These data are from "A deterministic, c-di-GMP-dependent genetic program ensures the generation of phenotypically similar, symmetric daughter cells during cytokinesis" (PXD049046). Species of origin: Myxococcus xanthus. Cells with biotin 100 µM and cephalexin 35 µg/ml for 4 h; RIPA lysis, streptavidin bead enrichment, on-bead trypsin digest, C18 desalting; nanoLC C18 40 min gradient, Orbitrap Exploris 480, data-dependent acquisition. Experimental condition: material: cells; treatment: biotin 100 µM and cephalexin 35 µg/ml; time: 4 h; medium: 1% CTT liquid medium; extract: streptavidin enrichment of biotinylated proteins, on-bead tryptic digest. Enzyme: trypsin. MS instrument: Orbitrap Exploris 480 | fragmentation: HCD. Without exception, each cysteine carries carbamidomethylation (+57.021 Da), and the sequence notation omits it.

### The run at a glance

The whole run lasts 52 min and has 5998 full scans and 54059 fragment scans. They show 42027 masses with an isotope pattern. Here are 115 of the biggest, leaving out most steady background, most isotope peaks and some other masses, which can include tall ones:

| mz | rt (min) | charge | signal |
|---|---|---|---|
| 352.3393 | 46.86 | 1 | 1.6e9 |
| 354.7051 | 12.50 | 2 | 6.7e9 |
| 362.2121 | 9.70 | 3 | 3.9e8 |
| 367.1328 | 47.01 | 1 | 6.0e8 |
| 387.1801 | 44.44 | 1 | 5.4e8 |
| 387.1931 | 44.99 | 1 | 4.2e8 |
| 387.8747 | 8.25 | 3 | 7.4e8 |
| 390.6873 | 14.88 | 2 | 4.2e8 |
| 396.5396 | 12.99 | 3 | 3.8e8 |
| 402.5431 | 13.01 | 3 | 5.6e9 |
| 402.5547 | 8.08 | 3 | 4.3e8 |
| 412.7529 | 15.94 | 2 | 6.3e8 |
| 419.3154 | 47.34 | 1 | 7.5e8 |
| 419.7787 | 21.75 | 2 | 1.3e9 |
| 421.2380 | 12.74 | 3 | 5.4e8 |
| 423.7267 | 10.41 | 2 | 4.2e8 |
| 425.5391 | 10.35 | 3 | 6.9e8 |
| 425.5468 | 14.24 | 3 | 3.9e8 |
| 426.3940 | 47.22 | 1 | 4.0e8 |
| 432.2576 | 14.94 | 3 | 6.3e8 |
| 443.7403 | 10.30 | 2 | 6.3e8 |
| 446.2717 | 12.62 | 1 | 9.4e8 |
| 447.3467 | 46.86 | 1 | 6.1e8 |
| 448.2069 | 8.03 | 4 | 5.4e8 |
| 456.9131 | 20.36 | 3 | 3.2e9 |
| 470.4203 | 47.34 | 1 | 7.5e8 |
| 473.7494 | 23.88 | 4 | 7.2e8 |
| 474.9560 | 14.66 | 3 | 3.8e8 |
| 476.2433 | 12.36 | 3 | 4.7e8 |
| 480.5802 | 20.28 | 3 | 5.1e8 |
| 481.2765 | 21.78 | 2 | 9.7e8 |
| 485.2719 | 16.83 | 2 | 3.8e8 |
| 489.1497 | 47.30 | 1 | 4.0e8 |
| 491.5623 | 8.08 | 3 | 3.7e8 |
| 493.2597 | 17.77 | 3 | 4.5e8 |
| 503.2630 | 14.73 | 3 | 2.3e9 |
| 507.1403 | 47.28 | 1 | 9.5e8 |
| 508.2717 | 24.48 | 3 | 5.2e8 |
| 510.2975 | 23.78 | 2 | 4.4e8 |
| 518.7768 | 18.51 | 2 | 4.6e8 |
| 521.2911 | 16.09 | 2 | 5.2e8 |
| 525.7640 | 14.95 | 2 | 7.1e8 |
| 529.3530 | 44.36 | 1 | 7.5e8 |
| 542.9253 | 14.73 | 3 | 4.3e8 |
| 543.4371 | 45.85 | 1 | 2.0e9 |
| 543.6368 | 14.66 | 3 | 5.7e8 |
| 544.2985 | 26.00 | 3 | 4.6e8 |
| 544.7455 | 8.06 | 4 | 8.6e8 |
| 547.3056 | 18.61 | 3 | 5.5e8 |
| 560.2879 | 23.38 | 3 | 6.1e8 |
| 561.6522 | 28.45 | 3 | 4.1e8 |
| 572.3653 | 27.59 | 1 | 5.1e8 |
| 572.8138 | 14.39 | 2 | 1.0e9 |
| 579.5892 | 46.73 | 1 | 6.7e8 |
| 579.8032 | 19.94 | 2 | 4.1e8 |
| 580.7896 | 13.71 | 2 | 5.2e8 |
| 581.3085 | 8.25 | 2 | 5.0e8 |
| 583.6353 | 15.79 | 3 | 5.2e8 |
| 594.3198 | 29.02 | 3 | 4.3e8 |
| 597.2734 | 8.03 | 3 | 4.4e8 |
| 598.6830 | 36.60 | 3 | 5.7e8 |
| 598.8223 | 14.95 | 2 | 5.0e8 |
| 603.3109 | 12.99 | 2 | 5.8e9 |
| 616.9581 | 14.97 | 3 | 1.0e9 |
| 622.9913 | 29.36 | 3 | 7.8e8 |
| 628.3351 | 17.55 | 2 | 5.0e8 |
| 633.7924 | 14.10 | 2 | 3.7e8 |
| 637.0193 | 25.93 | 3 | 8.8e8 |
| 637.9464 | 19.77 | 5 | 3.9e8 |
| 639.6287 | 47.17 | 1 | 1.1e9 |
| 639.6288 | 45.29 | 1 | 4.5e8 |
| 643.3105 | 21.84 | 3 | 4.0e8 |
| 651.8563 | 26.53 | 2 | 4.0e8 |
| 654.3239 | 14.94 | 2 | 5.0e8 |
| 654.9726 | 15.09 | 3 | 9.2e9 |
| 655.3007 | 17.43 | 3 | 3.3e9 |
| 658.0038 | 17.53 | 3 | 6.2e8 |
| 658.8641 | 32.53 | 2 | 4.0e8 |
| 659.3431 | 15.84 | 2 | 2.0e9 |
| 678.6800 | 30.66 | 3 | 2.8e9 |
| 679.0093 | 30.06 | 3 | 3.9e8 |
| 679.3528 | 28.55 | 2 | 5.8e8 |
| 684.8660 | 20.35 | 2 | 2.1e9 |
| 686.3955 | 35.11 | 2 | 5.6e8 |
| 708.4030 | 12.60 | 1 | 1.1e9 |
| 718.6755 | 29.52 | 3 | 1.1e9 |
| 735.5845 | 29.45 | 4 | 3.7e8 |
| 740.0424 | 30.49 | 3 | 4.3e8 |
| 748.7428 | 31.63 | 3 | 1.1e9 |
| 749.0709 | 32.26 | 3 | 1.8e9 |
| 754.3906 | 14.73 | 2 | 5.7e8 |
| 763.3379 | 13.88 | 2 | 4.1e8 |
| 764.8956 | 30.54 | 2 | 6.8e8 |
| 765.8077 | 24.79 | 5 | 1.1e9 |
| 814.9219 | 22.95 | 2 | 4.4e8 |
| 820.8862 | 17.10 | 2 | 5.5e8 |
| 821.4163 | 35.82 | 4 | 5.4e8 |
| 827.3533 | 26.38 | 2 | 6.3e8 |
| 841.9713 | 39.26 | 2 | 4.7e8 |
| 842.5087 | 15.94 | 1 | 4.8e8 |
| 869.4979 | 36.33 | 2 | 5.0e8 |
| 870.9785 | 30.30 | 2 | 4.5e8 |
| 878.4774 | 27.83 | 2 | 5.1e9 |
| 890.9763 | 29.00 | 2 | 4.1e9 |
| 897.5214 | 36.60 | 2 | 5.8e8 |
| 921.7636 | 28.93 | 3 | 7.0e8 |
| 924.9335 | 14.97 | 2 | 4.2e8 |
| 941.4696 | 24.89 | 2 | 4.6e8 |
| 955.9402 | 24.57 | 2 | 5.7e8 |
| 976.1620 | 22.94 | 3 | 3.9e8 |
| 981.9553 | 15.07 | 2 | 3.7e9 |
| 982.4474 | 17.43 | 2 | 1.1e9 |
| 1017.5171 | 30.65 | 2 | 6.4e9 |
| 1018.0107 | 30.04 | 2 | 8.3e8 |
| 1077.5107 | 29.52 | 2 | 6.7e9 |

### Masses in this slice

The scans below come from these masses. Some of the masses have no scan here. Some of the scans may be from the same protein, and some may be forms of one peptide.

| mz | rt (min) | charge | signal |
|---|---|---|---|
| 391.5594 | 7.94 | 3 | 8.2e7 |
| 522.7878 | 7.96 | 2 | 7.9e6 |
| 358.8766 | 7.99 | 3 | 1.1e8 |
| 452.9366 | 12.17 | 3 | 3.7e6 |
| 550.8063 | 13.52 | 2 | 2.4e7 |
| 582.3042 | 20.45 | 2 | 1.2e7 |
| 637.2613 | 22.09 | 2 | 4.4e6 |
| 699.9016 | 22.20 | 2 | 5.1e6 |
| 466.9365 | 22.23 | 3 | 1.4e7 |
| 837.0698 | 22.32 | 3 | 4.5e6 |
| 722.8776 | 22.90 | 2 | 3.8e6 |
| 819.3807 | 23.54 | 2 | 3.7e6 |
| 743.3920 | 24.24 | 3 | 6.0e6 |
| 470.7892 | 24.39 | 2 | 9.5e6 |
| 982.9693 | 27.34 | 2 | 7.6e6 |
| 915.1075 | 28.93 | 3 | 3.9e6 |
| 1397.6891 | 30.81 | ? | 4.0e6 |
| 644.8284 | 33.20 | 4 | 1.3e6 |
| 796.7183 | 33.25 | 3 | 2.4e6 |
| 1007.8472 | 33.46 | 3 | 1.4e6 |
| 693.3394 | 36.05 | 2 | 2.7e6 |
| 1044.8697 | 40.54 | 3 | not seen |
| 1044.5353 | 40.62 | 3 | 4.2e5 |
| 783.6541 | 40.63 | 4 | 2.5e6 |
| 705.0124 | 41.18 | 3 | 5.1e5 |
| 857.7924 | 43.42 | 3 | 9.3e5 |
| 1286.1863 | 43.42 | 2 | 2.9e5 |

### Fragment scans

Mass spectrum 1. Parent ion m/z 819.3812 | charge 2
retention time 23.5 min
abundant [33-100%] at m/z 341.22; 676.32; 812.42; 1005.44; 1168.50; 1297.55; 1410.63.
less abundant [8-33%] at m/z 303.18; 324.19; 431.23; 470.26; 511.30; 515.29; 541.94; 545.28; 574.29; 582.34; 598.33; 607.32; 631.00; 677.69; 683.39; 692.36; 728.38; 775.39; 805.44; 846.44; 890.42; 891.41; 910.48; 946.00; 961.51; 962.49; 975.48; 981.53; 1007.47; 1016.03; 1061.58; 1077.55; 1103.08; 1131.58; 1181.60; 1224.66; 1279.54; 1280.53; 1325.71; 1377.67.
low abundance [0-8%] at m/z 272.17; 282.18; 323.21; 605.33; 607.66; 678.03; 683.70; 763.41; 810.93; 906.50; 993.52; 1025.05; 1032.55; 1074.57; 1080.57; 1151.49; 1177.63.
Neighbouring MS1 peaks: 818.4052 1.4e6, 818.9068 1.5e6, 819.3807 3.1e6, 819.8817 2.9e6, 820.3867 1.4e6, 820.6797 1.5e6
Top candidate: NLLEYDDVMNQQR [0.99]
Protein: Protein translocase subunit SecA (secA, Q1D1H8)
Ion assignments:
mz,ion
303.18,y2
431.23,y3
545.28,y4
676.32,y5
775.39,y6
890.42,y7
1005.44,y8
1168.50,y9
1297.55,y10
1410.63,y11
341.22,b3
470.26,b4
1151.49,y9-17
1279.54,y10-18
1280.53,y10-17
323.21,b3-18
324.19,b3-17
Likely interfering peptide: MSGDLSSNVTVSVTSSTISSNVASK/3 at m/z 820.07, with y6 605.33, y7 692.36, y8 805.44, y10 993.52, y12 1181.60

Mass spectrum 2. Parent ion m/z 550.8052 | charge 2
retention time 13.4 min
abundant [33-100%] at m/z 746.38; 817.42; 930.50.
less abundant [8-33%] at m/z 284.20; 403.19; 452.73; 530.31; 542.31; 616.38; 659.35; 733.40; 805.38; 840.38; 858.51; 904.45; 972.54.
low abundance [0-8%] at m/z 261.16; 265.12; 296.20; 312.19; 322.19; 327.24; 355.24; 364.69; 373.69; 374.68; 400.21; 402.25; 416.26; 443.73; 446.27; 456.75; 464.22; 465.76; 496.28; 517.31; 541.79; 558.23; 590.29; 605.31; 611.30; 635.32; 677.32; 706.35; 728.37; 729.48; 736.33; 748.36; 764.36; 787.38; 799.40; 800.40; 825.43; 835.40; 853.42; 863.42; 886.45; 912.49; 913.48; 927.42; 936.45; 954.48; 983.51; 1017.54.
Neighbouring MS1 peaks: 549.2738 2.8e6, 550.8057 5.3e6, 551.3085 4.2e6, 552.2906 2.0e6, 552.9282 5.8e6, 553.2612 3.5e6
Top candidate: AVLASEQNLR [0.99]
Protein: Large ribosomal subunit protein bL9 (rplI, Q1D289)
Ion assignments:
mz,ion
402.25,y3
530.31,y4
659.35,y5
746.38,y6
373.69,y6^2
817.42,y7
930.50,y8
465.76,y8^2
284.20,b3
355.24,b4
728.37,y6-18
364.69,y6-18^2
799.40,y7-18
800.40,y7-17
400.21,y7-18^2
912.49,y8-18
913.48,y8-17
456.75,y8-18^2
327.24,a4
Likely interfering peptide: KNEIVTGIAR/2 at m/z 550.82, with y4 416.26, y5 517.31, y6 616.38, y8 858.51, y9 972.54

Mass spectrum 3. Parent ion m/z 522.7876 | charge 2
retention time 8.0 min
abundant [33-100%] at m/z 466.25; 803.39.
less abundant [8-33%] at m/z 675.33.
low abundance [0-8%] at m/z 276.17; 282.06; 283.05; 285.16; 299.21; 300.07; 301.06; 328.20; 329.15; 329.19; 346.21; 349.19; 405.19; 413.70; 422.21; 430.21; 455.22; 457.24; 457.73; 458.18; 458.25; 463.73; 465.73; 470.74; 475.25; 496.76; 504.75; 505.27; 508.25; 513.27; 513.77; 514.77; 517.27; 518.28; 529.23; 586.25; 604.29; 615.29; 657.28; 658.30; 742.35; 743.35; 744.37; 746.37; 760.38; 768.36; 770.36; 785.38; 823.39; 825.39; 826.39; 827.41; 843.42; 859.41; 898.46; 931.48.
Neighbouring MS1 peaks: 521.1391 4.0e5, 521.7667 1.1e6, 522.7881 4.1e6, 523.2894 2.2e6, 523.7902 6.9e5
Top candidate: LKGAAEEQAK [0.99]
Protein: Large ribosomal subunit protein bL9 (rplI, Q1D289)
Ion assignments:
mz,ion
346.21,y3
475.25,y4
604.29,y5
675.33,y6
746.37,y7
803.39,y8
931.48,y9
466.25,y9^2
299.21,b3
898.46,b9
328.20,y3-18
457.24,y4-18
785.38,y8-18
457.73,y9-17^2
329.15,internal EQA

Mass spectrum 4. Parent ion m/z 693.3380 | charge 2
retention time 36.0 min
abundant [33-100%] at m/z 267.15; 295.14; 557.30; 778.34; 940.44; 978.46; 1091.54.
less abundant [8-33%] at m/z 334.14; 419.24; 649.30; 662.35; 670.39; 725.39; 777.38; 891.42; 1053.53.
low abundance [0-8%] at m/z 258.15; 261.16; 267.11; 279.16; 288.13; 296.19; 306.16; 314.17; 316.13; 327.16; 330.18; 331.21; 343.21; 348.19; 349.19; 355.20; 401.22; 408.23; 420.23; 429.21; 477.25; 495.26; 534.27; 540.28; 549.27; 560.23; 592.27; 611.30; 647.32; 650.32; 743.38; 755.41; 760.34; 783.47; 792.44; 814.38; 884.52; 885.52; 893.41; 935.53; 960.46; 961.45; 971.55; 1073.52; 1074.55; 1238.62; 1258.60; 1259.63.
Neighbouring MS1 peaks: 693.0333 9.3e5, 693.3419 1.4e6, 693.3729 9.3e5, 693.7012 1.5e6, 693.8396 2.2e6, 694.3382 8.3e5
Top candidate: FFLSLEDDLMR [0.90]
Protein: Protein translocase subunit SecA (secA, Q1D1H8)
Ion assignments:
mz,ion
306.16,y2
419.24,y3
534.27,y4
649.30,y5
778.34,y6
891.42,y7
978.46,y8
1091.54,y9
295.14,b2
408.23,b3
495.26,b4
760.34,y6-18
1073.52,y9-18
611.30,y10-17^2
477.25,b4-18
267.15,a2
261.16,internal FL
330.18,internal FLS-18
348.19,internal FLS
Likely interfering peptide: TGVSVEGIESFSTLIPEGVR/3 at m/z 693.03, with b3 258.15, y3 331.21, y5 557.30, y6 670.39, y7 783.47, y8 884.52, y9 971.55

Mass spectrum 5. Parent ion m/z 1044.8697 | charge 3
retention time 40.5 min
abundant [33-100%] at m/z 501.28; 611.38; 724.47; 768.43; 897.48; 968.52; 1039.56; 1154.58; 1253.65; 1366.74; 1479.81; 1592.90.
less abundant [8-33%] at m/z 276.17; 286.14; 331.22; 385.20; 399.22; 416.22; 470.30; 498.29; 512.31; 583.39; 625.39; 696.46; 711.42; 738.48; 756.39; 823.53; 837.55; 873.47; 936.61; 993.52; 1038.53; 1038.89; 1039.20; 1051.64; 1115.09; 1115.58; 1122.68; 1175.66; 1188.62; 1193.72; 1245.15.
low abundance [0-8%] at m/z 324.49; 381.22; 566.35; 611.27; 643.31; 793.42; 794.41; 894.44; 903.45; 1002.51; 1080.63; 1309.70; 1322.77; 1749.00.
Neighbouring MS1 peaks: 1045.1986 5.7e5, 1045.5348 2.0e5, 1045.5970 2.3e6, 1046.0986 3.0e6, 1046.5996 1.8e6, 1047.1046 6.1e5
Top candidate: VGDQDKLFGSVTALDIAEAVAAEGQSIDRR at M+1 [0.90]
Protein: Large ribosomal subunit protein bL9 (rplI, Q1D289)
Ion assignments:
mz,ion
331.22,y2
416.22,y7^2
793.42,y15^2
993.52,y19^2
1115.09,y22^2
1188.62,y23^2
1245.15,y24^2
1366.74,y26^2
643.31,b6
756.39,b7
903.45,b8
1038.53,p-18^3

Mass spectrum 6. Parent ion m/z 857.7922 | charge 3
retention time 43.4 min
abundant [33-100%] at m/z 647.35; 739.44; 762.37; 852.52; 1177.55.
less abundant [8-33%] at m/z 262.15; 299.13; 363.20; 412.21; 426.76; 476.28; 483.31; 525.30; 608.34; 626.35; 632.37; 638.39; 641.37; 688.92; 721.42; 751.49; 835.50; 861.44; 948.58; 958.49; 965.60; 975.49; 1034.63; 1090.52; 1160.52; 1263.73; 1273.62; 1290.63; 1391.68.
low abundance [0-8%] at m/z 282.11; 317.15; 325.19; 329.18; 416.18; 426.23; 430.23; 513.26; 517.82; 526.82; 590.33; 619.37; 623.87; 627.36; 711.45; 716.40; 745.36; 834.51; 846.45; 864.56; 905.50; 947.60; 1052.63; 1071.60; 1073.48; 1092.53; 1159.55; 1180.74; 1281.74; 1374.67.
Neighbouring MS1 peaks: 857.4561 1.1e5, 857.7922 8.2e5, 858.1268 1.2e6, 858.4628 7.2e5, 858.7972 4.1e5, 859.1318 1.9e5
Top candidate: TPLNSLLILSQTLSDNVDGNLTSR [0.99]
Protein: histidine kinase (MXAN_0712, Q1DEE3)
Ion assignments:
mz,ion
262.15,y2
363.20,y3
476.28,y4
590.33,y5
647.35,y6
762.37,y7
861.44,y8
975.49,y9
1090.52,y10
1177.55,y11
1290.63,y12
1391.68,y13
426.23,b4
513.26,b5
626.35,b6
739.44,b7
852.52,b8
965.60,b9
1052.63,b10
1281.74,b12
1073.48,y10-17
1160.52,y11-17
608.34,b6-18
721.42,b7-18
834.51,b8-18
835.50,b8-17
947.60,b9-18
948.58,b9-17
1034.63,b10-18
1263.73,b12-18
299.13,internal SQT-18
317.15,internal SQT
325.19,internal PLN
329.18,internal LSQ
416.18,internal SDNV
430.23,internal LSQT
525.30,internal PLNSL
638.39,internal PLNSLL

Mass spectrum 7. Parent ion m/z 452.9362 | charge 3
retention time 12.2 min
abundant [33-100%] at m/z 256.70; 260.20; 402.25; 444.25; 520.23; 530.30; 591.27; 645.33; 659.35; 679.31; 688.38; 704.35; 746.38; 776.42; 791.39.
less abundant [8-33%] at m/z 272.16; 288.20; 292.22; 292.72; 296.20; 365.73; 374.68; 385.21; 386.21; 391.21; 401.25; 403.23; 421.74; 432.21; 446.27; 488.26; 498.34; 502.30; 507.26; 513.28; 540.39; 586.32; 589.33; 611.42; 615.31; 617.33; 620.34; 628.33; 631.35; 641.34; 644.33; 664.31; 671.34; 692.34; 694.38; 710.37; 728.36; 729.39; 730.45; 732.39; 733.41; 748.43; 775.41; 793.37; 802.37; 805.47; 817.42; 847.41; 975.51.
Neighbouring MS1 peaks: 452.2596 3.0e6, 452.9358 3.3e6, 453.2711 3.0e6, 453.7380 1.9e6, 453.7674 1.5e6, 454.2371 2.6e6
Against scan 2, this peptide measures about 256.19 Da heavier. Recurring here: that scan's y3, y4, y5, y6 and y7. Moved by the same mass: that scan's b3 to 540.39 (b5 here), b4 to 611.42 (b6 here).
Top candidate: KKAVLASEQNLR [0.99]
Protein: Large ribosomal subunit protein bL9 (rplI, Q1D289)
Ion assignments:
mz,ion
288.20,y2
402.25,y3
530.30,y4
659.35,y5
746.38,y6
817.42,y7
540.39,b5
611.42,b6
513.28,y4-17
641.34,y5-18
728.36,y6-18
272.16,internal LAS
Likely interfering peptide: LSIAANCR/2 at m/z 452.74, with y4 520.23, y5 591.27, y6 704.35, y7 791.39

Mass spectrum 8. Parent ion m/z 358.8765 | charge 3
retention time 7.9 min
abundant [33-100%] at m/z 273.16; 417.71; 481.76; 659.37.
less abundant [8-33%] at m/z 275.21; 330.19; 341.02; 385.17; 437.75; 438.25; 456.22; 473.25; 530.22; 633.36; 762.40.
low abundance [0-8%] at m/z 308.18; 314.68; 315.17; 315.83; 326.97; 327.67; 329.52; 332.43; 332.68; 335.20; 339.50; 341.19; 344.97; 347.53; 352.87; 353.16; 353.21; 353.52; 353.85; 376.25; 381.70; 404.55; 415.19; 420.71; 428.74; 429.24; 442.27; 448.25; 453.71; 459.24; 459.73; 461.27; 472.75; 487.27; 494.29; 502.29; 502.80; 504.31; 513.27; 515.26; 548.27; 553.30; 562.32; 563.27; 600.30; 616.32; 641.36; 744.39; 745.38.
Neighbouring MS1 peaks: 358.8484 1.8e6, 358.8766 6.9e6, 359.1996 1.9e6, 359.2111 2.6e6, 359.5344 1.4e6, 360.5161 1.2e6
Top candidate: AKLEEQTKK [0.99]
Protein: Protein translocase subunit SecA (secA, Q1D1H8)
Ion assignments:
mz,ion
275.21,y2
376.25,y3
504.31,y4
633.36,y5
762.40,y6
381.70,y6^2
438.25,y7^2
502.29,y8^2
335.20,y8^3
442.27,b4
308.18,y5-18^2
744.39,y6-18
745.38,y6-17
429.24,y7-18^2
553.30,b5-18
352.87,p-18^3
353.21,p-18^3 isotope

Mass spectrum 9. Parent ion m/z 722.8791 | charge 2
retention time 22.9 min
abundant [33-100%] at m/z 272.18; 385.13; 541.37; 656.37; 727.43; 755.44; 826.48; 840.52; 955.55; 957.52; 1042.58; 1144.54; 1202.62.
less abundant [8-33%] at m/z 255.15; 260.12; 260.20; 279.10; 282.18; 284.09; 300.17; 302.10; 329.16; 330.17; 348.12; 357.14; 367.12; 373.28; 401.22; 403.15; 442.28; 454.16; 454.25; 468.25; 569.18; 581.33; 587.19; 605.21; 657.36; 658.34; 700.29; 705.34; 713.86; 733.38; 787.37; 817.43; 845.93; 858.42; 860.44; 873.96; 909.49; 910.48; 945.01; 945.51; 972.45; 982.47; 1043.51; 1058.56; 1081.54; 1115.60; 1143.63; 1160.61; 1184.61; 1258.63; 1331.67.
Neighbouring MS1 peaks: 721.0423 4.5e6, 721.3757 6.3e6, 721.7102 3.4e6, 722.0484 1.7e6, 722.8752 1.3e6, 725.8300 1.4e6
Top candidate: IESGTMAVDVGPLR [0.99]
Protein: histidine kinase (MXAN_0712, Q1DEE3)
Ion assignments:
mz,ion
442.28,y4
656.37,y6
755.44,y7
826.48,y8
957.52,y9
1058.56,y10
1115.60,y11
1202.62,y12
1331.67,y13
330.17,b3
1184.61,y12-18

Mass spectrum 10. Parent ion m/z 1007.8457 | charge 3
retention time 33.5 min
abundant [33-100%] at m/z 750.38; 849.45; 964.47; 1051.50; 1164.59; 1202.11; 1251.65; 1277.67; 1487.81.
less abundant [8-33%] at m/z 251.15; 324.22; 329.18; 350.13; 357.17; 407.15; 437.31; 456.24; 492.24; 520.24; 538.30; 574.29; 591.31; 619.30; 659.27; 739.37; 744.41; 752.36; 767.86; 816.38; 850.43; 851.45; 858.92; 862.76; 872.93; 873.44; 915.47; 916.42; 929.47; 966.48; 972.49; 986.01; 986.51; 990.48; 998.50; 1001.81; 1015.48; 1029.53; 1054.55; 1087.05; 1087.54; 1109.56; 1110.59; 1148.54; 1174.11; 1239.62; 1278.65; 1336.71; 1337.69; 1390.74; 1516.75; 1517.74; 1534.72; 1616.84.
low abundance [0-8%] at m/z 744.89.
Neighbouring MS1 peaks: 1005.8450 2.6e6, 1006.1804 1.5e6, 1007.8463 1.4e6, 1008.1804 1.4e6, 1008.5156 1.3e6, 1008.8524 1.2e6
Top candidate: YGEGLVGQCALEKEPILLSDVPDSYIR [0.99]
Protein: histidine kinase (MXAN_0712, Q1DEE3)
Ion assignments:
mz,ion
538.30,y4
750.38,y6
849.45,y7
964.47,y8
1051.50,y9
1164.59,y10
1277.67,y11
1390.74,y12
1487.81,y13
744.41,y13^2
1616.84,y14
1109.56,y19^2
1202.11,y21^2
1251.65,y22^2
1336.71,y24^2
350.13,b3
407.15,b4
520.24,b5
619.30,b6
1148.54,b11
1534.72,b14
767.86,b14^2
816.38,b15^2
872.93,b16^2
929.47,b17^2
986.01,b18^2
1029.53,b19^2
1087.05,b20^2
574.29,y10-17^2
492.24,a5
324.22,internal PIL
357.17,internal GEGL
986.51,b18^2 isotope

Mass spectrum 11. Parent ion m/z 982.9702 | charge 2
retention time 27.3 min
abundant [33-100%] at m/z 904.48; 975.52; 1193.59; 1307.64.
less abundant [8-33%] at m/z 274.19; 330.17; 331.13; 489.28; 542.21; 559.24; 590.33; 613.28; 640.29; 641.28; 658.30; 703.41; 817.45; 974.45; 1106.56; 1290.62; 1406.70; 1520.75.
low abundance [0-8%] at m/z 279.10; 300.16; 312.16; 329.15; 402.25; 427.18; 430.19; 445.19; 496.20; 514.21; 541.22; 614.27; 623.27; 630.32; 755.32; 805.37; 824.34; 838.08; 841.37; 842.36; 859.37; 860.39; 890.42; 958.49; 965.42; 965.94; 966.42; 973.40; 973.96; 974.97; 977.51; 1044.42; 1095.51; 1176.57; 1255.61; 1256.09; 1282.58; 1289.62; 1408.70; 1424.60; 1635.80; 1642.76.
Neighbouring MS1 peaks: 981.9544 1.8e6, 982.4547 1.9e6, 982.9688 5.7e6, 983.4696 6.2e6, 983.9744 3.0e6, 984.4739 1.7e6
Top candidate: DLTDNVNSMASNLTSQVR [0.99]
Protein: histidine kinase (MXAN_0712, Q1DEE3)
Ion assignments:
mz,ion
274.19,y2
489.28,y4
590.33,y5
703.41,y6
817.45,y7
904.48,y8
975.52,y9
1106.56,y10
1193.59,y11
1307.64,y12
1406.70,y13
1520.75,y14
330.17,b3
445.19,b4
559.24,b5
658.30,b6
859.37,b8
958.49,y9-17
1176.57,y11-17
1289.62,y12-18
1290.62,y12-17
312.16,b3-18
427.18,b4-18
541.22,b5-18
542.21,b5-17
640.29,b6-18
641.28,b6-17
755.32,b7-17
841.37,b8-18
842.36,b8-17
973.40,b9-17
1044.42,b10-17
973.96,p-18^2
974.45,p-17^2
329.15,internal DNV
331.13,internal TDN
430.19,internal TDNV

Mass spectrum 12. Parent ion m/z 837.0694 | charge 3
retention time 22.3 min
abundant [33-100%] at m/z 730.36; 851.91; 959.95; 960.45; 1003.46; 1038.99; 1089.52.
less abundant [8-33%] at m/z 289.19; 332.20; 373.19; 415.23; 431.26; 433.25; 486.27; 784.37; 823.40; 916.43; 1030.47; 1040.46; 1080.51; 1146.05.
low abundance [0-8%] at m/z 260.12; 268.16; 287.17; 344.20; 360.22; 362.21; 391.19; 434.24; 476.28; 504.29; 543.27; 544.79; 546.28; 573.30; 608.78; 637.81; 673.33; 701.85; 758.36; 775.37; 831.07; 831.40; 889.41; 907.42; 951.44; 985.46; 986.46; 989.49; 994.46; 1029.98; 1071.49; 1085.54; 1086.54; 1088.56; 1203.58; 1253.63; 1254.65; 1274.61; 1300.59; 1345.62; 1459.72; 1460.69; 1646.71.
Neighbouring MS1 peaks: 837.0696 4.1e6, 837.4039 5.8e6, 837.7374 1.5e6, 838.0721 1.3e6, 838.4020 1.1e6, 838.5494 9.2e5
Top candidate: AFITASSEGWGQADVTRGEDAAAAK [0.99]
Protein: Polyketide cyclase (BHS09_28110, A0AAE6G413)
Ion assignments:
mz,ion
289.19,y3
360.22,y4
431.26,y5
546.28,y6
989.49,y10
1088.56,y11
544.79,y11^2
1203.58,y12
1274.61,y13
637.81,y13^2
701.85,y14^2
1459.72,y15
730.36,y15^2
823.40,y16^2
851.91,y17^2
916.43,y18^2
959.95,y19^2
1003.46,y20^2
1038.99,y21^2
1089.52,y22^2
1146.05,y23^2
332.20,b3
433.25,b4
504.29,b5
889.41,b17^2
907.42,y18-18^2
951.44,y19-17^2
994.46,y20-18^2
1029.98,y21-18^2
1030.47,y21-17^2
1080.51,y22-18^2
415.23,b4-18
486.27,b5-18
573.30,b6-18
476.28,a5
831.07,p-18^3
831.40,p-17^3
260.12,internal TAS
344.20,internal FIT-18
362.21,internal FIT
960.45,y19^2 isotope

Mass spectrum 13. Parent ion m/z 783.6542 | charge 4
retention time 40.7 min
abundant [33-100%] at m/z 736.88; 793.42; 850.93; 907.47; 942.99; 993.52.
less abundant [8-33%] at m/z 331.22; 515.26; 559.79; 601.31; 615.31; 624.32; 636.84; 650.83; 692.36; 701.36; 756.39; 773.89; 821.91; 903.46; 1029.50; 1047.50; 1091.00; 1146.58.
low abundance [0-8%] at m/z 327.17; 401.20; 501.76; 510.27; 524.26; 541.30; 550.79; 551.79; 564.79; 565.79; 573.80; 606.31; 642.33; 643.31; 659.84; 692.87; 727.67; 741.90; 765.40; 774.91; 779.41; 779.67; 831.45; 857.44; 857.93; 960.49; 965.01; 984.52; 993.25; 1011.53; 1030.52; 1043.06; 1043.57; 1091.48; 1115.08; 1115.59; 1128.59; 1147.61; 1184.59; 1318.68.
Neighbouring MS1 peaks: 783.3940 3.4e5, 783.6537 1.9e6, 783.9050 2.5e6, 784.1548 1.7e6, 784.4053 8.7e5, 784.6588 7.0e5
Top candidate: VGDQDKLFGSVTALDIAEAVAAEGQSIDRR [0.99]
Protein: Large ribosomal subunit protein bL9 (rplI, Q1D289)
Ion assignments:
mz,ion
331.22,y2
831.45,y7
551.79,y10^2
601.31,y11^2
636.84,y12^2
701.36,y13^2
736.88,y14^2
793.42,y15^2
850.93,y16^2
907.47,y17^2
942.99,y18^2
993.52,y19^2
1043.06,y20^2
1115.08,y22^2
643.31,b6
756.39,b7
903.46,b8
960.49,b9
1047.50,b10
524.26,b10^2
1146.58,b11
573.80,b11^2
624.32,b12^2
1318.68,b13
659.84,b13^2
773.89,b15^2
1184.59,y11-17
692.36,y13-18^2
984.52,y19-18^2
1029.50,b10-18
515.26,b10-18^2
564.79,b11-18^2
615.31,b12-18^2
650.83,b13-18^2
821.91,b16-17^2
857.44,b17-17^2
779.41,p-17^4
401.20,internal TALD
1043.57,y20^2 isotope

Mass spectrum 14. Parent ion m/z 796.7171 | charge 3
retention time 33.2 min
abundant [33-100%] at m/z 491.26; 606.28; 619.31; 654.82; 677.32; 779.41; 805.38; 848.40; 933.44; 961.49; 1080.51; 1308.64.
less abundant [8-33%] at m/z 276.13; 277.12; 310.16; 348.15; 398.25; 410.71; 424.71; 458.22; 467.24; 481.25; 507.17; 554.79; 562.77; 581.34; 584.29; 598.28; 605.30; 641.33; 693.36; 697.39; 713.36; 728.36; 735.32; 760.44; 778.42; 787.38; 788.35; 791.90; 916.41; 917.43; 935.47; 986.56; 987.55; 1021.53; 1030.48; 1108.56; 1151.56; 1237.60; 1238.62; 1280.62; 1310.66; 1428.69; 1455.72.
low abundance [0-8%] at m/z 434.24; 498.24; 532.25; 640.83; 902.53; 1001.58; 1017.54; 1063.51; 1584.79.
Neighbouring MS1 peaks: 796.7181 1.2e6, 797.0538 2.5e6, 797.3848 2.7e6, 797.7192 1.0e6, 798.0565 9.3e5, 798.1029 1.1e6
Top candidate: DK(bio)HQIIFEAFQQADGSTAR [0.85]
Protein: histidine kinase (MXAN_0712, Q1DEE3)
Ion assignments:
mz,ion
434.24,y4
491.26,y5
606.28,y6
677.32,y7
805.38,y8
933.44,y9
1080.51,y10
1151.56,y11
735.32,b4
848.40,b5
424.71,b5^2
961.49,b6
481.25,b6^2
1108.56,b7
554.79,b7^2
1237.60,b8
619.31,b8^2
1308.64,b9
654.82,b9^2
1455.72,b10
728.36,b10^2
788.35,y8-17
916.41,y9-17
458.22,y9-18^2
532.25,y10-17^2
276.13,internal FQ
277.12,internal FE
348.15,internal FEA

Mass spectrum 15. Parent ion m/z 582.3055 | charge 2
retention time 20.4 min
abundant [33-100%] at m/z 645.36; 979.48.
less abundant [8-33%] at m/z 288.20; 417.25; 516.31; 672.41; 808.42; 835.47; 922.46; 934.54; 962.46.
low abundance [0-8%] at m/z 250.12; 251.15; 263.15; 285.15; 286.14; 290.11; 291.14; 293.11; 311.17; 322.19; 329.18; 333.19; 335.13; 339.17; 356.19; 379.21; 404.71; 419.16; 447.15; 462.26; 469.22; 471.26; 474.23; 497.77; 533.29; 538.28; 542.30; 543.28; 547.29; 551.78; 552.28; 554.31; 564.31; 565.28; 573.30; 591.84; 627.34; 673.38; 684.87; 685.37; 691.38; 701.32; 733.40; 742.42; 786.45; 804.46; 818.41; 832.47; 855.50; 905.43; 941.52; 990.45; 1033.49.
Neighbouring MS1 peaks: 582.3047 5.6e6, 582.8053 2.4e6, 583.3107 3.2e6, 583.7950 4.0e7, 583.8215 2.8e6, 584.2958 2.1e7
Top candidate: ALGNYEVELR [0.99]
Protein: Large ribosomal subunit protein bL9 (rplI, Q1D289)
Ion assignments:
mz,ion
288.20,y2
417.25,y3
516.31,y4
645.36,y5
808.42,y6
404.71,y6^2
922.46,y7
979.48,y8
356.19,b4
627.34,y5-18
905.43,y7-17
962.46,y8-17
538.28,y9-17^2
339.17,b4-17
573.30,p-18^2
285.15,internal LGN
293.11,internal YE
335.13,internal GNY
Likely interfering peptide: TQVYGEVVLR/2 at m/z 582.32, with b3 329.18, y6 672.41, y7 835.47, y8 934.54

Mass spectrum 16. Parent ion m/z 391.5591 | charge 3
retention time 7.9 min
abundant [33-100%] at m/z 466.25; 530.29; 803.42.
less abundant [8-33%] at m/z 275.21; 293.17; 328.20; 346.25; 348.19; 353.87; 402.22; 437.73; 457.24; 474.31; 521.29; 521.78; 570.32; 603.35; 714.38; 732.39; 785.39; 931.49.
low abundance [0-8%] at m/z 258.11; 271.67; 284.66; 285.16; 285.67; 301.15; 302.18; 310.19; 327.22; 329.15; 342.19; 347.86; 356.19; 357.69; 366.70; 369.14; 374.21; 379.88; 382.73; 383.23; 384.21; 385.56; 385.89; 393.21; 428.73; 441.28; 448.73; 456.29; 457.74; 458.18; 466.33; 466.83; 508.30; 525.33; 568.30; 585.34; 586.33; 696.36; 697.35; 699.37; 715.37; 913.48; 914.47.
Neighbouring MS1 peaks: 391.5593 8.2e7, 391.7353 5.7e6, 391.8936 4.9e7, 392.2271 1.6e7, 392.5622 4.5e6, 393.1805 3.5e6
Against scan 3, the neutral mass is about 128.09 Da heavier. Shifted by that mass: scan 3's y3 to 474.31 (y4 here), y4 to 603.35 (y5 here), y5 to 732.39 (y6 here), y6 to 803.42 (y7 here), y8 to 931.49 (y9 here).
Top candidate: LKGAAEEQAKK [0.99]
Protein: Large ribosomal subunit protein bL9 (rplI, Q1D289)
Ion assignments:
mz,ion
275.21,y2
346.25,y3
474.31,y4
603.35,y5
302.18,y5^2
732.39,y6
366.70,y6^2
803.42,y7
402.22,y7^2
437.73,y8^2
931.49,y9
466.25,y9^2
530.29,y10^2
353.87,y10^3
441.28,b5
570.32,b6
285.67,b6^2
699.37,b7
456.29,y4-18
585.34,y5-18
293.17,y5-18^2
714.38,y6-18
715.37,y6-17
357.69,y6-18^2
393.21,y7-18^2
428.73,y8-18^2
913.48,y9-18
914.47,y9-17
457.24,y9-18^2
457.74,y9-17^2
521.29,y10-18^2
521.78,y10-17^2
385.56,p-18^3
385.89,p-17^3
258.11,internal EQ
328.20,internal QAK
329.15,internal EQA

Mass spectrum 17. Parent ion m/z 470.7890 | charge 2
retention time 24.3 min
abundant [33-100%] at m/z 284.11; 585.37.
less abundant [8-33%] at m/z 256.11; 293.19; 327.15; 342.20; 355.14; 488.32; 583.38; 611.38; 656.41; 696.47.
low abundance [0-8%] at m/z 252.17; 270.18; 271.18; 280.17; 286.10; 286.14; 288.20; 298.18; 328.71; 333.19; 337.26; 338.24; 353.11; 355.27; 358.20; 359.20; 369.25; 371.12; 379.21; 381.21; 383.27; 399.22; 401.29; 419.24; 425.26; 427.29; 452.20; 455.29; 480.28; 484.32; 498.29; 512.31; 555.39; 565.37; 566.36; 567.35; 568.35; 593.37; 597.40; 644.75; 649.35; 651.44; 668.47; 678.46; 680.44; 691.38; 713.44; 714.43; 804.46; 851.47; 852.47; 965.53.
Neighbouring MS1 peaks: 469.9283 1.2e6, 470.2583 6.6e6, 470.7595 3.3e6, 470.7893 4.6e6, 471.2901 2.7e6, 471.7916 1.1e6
Top candidate: IKLEVLPE [0.90]
Protein: Large ribosomal subunit protein bL9 (rplI, Q1D289)
Ion assignments:
mz,ion
358.20,y3
355.27,b3
484.32,b4
583.38,b5
696.47,b6
337.26,b3-18
338.24,b3-17
565.37,b5-18
566.36,b5-17
678.46,b6-18
555.39,a5
668.47,a6

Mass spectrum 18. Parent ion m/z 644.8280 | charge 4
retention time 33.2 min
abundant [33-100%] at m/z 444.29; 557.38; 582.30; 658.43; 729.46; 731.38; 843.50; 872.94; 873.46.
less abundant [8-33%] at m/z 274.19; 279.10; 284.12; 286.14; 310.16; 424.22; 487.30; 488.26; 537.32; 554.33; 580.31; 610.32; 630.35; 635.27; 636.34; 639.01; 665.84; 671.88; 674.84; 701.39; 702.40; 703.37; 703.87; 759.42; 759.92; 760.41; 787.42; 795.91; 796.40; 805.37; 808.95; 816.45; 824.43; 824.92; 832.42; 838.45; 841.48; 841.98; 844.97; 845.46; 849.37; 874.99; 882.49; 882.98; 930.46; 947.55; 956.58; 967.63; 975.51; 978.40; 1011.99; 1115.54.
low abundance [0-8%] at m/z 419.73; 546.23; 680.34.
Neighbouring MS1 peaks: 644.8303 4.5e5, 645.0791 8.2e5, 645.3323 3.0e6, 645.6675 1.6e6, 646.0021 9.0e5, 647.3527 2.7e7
Top candidate: LGVGNLYDPGEIEMLHHVDQALR [0.99]
Protein: Protein translocase subunit SecA (secA, Q1D1H8)
Ion assignments:
mz,ion
487.30,y4
701.39,y6
838.45,y7
419.73,y7^2
975.51,y8
488.26,y8^2
610.32,y10^2
674.84,y11^2
731.38,y12^2
795.91,y13^2
824.43,y14^2
872.94,y15^2
582.30,y15^3
930.46,y16^2
1011.99,y17^2
554.33,b6
832.42,b8
1115.54,b11
665.84,y11-18^2
424.22,b5-17
284.12,internal PGE
Likely interfering peptide: VDAYGEVDELNATLGLVR/3 at m/z 645.33, with y2 274.19, b3 286.14, y4 444.29, y5 557.38, b6 635.27, y6 658.43, y7 729.46, y8 843.50, b8 849.37

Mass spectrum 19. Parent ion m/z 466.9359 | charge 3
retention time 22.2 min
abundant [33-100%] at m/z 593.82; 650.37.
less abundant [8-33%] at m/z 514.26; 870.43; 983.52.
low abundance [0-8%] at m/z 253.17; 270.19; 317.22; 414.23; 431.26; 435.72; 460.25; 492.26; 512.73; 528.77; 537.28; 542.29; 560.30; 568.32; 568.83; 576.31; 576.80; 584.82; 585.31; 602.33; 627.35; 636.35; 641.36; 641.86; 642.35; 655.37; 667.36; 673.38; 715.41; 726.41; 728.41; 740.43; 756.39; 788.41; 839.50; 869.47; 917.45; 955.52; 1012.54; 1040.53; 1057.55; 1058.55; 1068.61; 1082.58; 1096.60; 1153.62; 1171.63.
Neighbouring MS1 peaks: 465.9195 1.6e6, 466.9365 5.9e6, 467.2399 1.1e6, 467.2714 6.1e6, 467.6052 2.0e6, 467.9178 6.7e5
Top candidate: VILREDIENLGK [0.99]
Protein: Large ribosomal subunit protein bL9 (rplI, Q1D289)
Ion assignments:
mz,ion
317.22,y3
431.26,y4
560.30,y5
673.38,y6
788.41,y7
917.45,y8
537.28,y9^2
593.82,y10^2
650.37,y11^2
726.41,b6
839.50,b7
1082.58,b9
414.23,y4-17
542.29,y5-18
528.77,y9-17^2
584.82,y10-18^2
585.31,y10-17^2
641.36,y11-18^2
641.86,y11-17^2
270.19,internal LR
514.26,internal LRED

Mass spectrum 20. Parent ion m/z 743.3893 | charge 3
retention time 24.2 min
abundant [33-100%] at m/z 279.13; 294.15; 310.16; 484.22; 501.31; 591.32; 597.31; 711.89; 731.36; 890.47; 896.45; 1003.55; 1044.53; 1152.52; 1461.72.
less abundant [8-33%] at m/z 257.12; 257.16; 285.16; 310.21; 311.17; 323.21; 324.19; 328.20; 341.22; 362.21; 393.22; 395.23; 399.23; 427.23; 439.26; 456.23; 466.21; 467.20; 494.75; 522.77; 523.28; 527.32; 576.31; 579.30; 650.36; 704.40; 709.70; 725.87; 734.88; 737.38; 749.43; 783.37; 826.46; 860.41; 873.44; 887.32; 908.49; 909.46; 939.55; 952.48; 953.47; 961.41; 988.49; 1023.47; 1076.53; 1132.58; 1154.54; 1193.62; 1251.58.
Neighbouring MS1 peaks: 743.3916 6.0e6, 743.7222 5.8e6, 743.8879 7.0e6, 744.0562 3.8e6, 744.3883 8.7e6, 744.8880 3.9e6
Top candidate: QVLAAGAGVPLVEYDEDPKTR [0.90]
Protein: Protein translocase subunit SecA (secA, Q1D1H8)
Ion assignments:
mz,ion
501.31,y4
860.41,y7
1023.47,y8
1152.52,y9
1251.58,y10
1461.72,y12
731.36,y12^2
873.44,y16^2
341.22,b3
323.21,b3-18
324.19,b3-17
395.23,b4-17
650.36,b8-18
749.43,b9-18
737.38,p-18^3
257.12,internal AGAG
285.16,internal GAGV
310.21,internal VPL
439.26,internal PLVE

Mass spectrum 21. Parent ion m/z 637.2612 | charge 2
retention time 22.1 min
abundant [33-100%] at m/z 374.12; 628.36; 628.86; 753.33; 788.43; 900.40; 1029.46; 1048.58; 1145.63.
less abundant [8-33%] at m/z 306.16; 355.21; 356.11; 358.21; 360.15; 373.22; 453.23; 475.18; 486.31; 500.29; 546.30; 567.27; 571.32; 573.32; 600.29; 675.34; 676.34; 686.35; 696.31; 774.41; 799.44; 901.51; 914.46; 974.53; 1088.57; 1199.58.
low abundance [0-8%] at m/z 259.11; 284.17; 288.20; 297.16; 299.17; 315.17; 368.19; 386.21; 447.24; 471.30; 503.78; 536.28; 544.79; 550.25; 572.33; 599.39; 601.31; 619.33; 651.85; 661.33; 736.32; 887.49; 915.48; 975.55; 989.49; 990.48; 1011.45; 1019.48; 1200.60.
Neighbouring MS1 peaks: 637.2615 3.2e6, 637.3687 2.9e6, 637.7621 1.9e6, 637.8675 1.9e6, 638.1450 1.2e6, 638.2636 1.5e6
Top candidate: DEEFGENFMR [0.99]
Protein: Protein translocase subunit SecA (secA, Q1D1H8)
Ion assignments:
mz,ion
306.16,y2
453.23,y3
567.27,y4
696.31,y5
753.33,y6
900.40,y7
374.12,b3
356.11,b3-18
Likely interfering peptide: KPFLLEANVSR/2 at m/z 637.37, with b3 373.22, b4 486.31, y5 546.30, b5 599.39, y6 675.34, y7 788.43, y8 901.51, y9 1048.58, y10 1145.63

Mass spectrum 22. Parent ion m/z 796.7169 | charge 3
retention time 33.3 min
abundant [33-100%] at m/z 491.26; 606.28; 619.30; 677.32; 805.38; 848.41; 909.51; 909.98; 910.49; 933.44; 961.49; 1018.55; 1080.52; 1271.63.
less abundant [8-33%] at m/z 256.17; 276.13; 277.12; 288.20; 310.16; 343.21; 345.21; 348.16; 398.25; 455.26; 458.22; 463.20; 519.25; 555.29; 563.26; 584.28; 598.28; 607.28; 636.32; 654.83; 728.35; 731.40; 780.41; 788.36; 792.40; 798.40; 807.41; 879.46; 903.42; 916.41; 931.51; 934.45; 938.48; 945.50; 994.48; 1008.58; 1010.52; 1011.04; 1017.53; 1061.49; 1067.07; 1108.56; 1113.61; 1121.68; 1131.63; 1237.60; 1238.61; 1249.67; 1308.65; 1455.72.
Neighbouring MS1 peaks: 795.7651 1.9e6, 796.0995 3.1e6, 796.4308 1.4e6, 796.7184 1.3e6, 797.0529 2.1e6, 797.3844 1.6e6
Same precursor as scan 14 and at about the same time. Recurring here: scan 14's b10, b10^2, y5, y6, y7, y8, y9 and y10.
Top candidate: DK(bio)HQIIFEAFQQADGSTAR [0.85]
Protein: histidine kinase (MXAN_0712, Q1DEE3)
Ion assignments:
mz,ion
491.26,y5
606.28,y6
677.32,y7
805.38,y8
933.44,y9
1080.52,y10
848.41,b5
961.49,b6
1108.56,b7
1237.60,b8
619.30,b8^2
1308.65,b9
654.83,b9^2
1455.72,b10
728.35,b10^2
792.40,b11^2
788.36,y8-17
916.41,y9-17
458.22,y9-18^2
276.13,internal FQ
277.12,internal FE
348.16,internal FEA
1238.61,b8 isotope

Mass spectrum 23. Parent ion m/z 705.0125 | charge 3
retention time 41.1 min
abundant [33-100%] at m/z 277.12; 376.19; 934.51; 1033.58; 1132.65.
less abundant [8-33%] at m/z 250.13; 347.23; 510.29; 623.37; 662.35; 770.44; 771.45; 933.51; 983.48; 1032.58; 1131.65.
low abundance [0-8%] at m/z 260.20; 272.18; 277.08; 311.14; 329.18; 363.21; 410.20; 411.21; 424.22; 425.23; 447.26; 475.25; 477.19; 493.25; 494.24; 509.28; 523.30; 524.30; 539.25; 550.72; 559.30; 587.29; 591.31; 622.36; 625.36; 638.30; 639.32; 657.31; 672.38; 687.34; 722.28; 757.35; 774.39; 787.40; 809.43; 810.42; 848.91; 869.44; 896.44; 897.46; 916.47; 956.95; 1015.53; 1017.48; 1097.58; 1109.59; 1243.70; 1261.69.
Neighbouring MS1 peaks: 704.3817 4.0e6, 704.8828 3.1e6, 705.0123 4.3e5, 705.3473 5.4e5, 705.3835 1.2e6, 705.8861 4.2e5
Top candidate: NTINTMVDQLSSFASEVTR [0.90]
Protein: histidine kinase (MXAN_0712, Q1DEE3)
Ion assignments:
mz,ion
591.31,y5
662.35,y6
809.43,y7
896.44,y8
983.48,y9
329.18,b3
774.39,b7
1017.48,b9
657.31,b6-18
757.35,b7-17
Likely interfering peptide: FEVVYFLYSLK/2 at m/z 704.38, with y2 260.20, b2 277.12, y3 347.23, b3 376.19, b4 475.25, y4 510.29, y5 623.37, y6 770.44, y7 933.51, y8 1032.58, y9 1131.65

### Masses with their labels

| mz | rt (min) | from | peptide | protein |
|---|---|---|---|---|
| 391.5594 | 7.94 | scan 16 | LKGAAEEQAKK | rplI |
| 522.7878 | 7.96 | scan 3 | LKGAAEEQAK | rplI |
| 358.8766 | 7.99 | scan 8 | AKLEEQTKK | secA |
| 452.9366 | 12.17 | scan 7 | KKAVLASEQNLR | rplI |
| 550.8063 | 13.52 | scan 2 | AVLASEQNLR | rplI |
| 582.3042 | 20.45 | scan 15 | ALGNYEVELR | rplI |
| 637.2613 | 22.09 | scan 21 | DEEFGENFMR | secA |
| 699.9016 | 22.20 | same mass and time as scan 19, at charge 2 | VILREDIENLGK | rplI |
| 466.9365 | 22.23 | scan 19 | VILREDIENLGK | rplI |
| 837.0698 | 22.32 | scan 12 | AFITASSEGWGQADVTRGEDAAAAK | Polyketide cyclase (A0AAE6G413) |
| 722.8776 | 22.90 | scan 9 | IESGTMAVDVGPLR | histidine kinase (Q1DEE3) |
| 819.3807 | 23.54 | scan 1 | NLLEYDDVMNQQR | secA |
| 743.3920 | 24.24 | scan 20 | QVLAAGAGVPLVEYDEDPKTR | secA |
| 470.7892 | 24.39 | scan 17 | IKLEVLPE | rplI |
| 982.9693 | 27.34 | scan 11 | DLTDNVNSMASNLTSQVR | histidine kinase (Q1DEE3) |
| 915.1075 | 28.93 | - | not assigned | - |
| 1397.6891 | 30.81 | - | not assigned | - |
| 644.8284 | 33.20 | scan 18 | LGVGNLYDPGEIEMLHHVDQALR | secA |
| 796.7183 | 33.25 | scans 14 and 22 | DK(bio)HQIIFEAFQQADGSTAR | histidine kinase (Q1DEE3) |
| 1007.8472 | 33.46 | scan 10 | YGEGLVGQCALEKEPILLSDVPDSYIR | histidine kinase (Q1DEE3) |
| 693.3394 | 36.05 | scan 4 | FFLSLEDDLMR | secA |
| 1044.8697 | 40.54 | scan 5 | VGDQDKLFGSVTALDIAEAVAAEGQSIDRR at M+1 | rplI |
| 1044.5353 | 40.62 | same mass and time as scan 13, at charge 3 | VGDQDKLFGSVTALDIAEAVAAEGQSIDRR | rplI |
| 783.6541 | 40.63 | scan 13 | VGDQDKLFGSVTALDIAEAVAAEGQSIDRR | rplI |
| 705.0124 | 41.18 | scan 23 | NTINTMVDQLSSFASEVTR | histidine kinase (Q1DEE3) |
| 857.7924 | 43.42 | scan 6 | TPLNSLLILSQTLSDNVDGNLTSR | histidine kinase (Q1DEE3) |
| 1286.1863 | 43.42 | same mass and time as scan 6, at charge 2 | TPLNSLLILSQTLSDNVDGNLTSR | histidine kinase (Q1DEE3) |

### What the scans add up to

- Scans 1, 4, 8, 18, 20 and 21: 6 peptides of Protein translocase subunit SecA (secA, Q1D1H8). These scans cover residues 275-297, 546-554, 597-607, 655-667, 676-696 and 782-791 of its 940 residues.
- Scans 2, 3, 5, 7, 13, 15, 16, 17 and 19: 8 peptides of Large ribosomal subunit protein bL9 (rplI, Q1D289). These scans cover residues 3-14, 34-45, 61-71, 83-112, 122-131 and 140-147 of its 147 residues.
- Scans 6, 9, 10, 11, 14, 22 and 23: 6 peptides of histidine kinase (MXAN_0712, Q1DEE3). These scans cover residues 296-313, 528-546, 1082-1108, 1283-1306, 1334-1347 and 1448-1466 of its 1967 residues.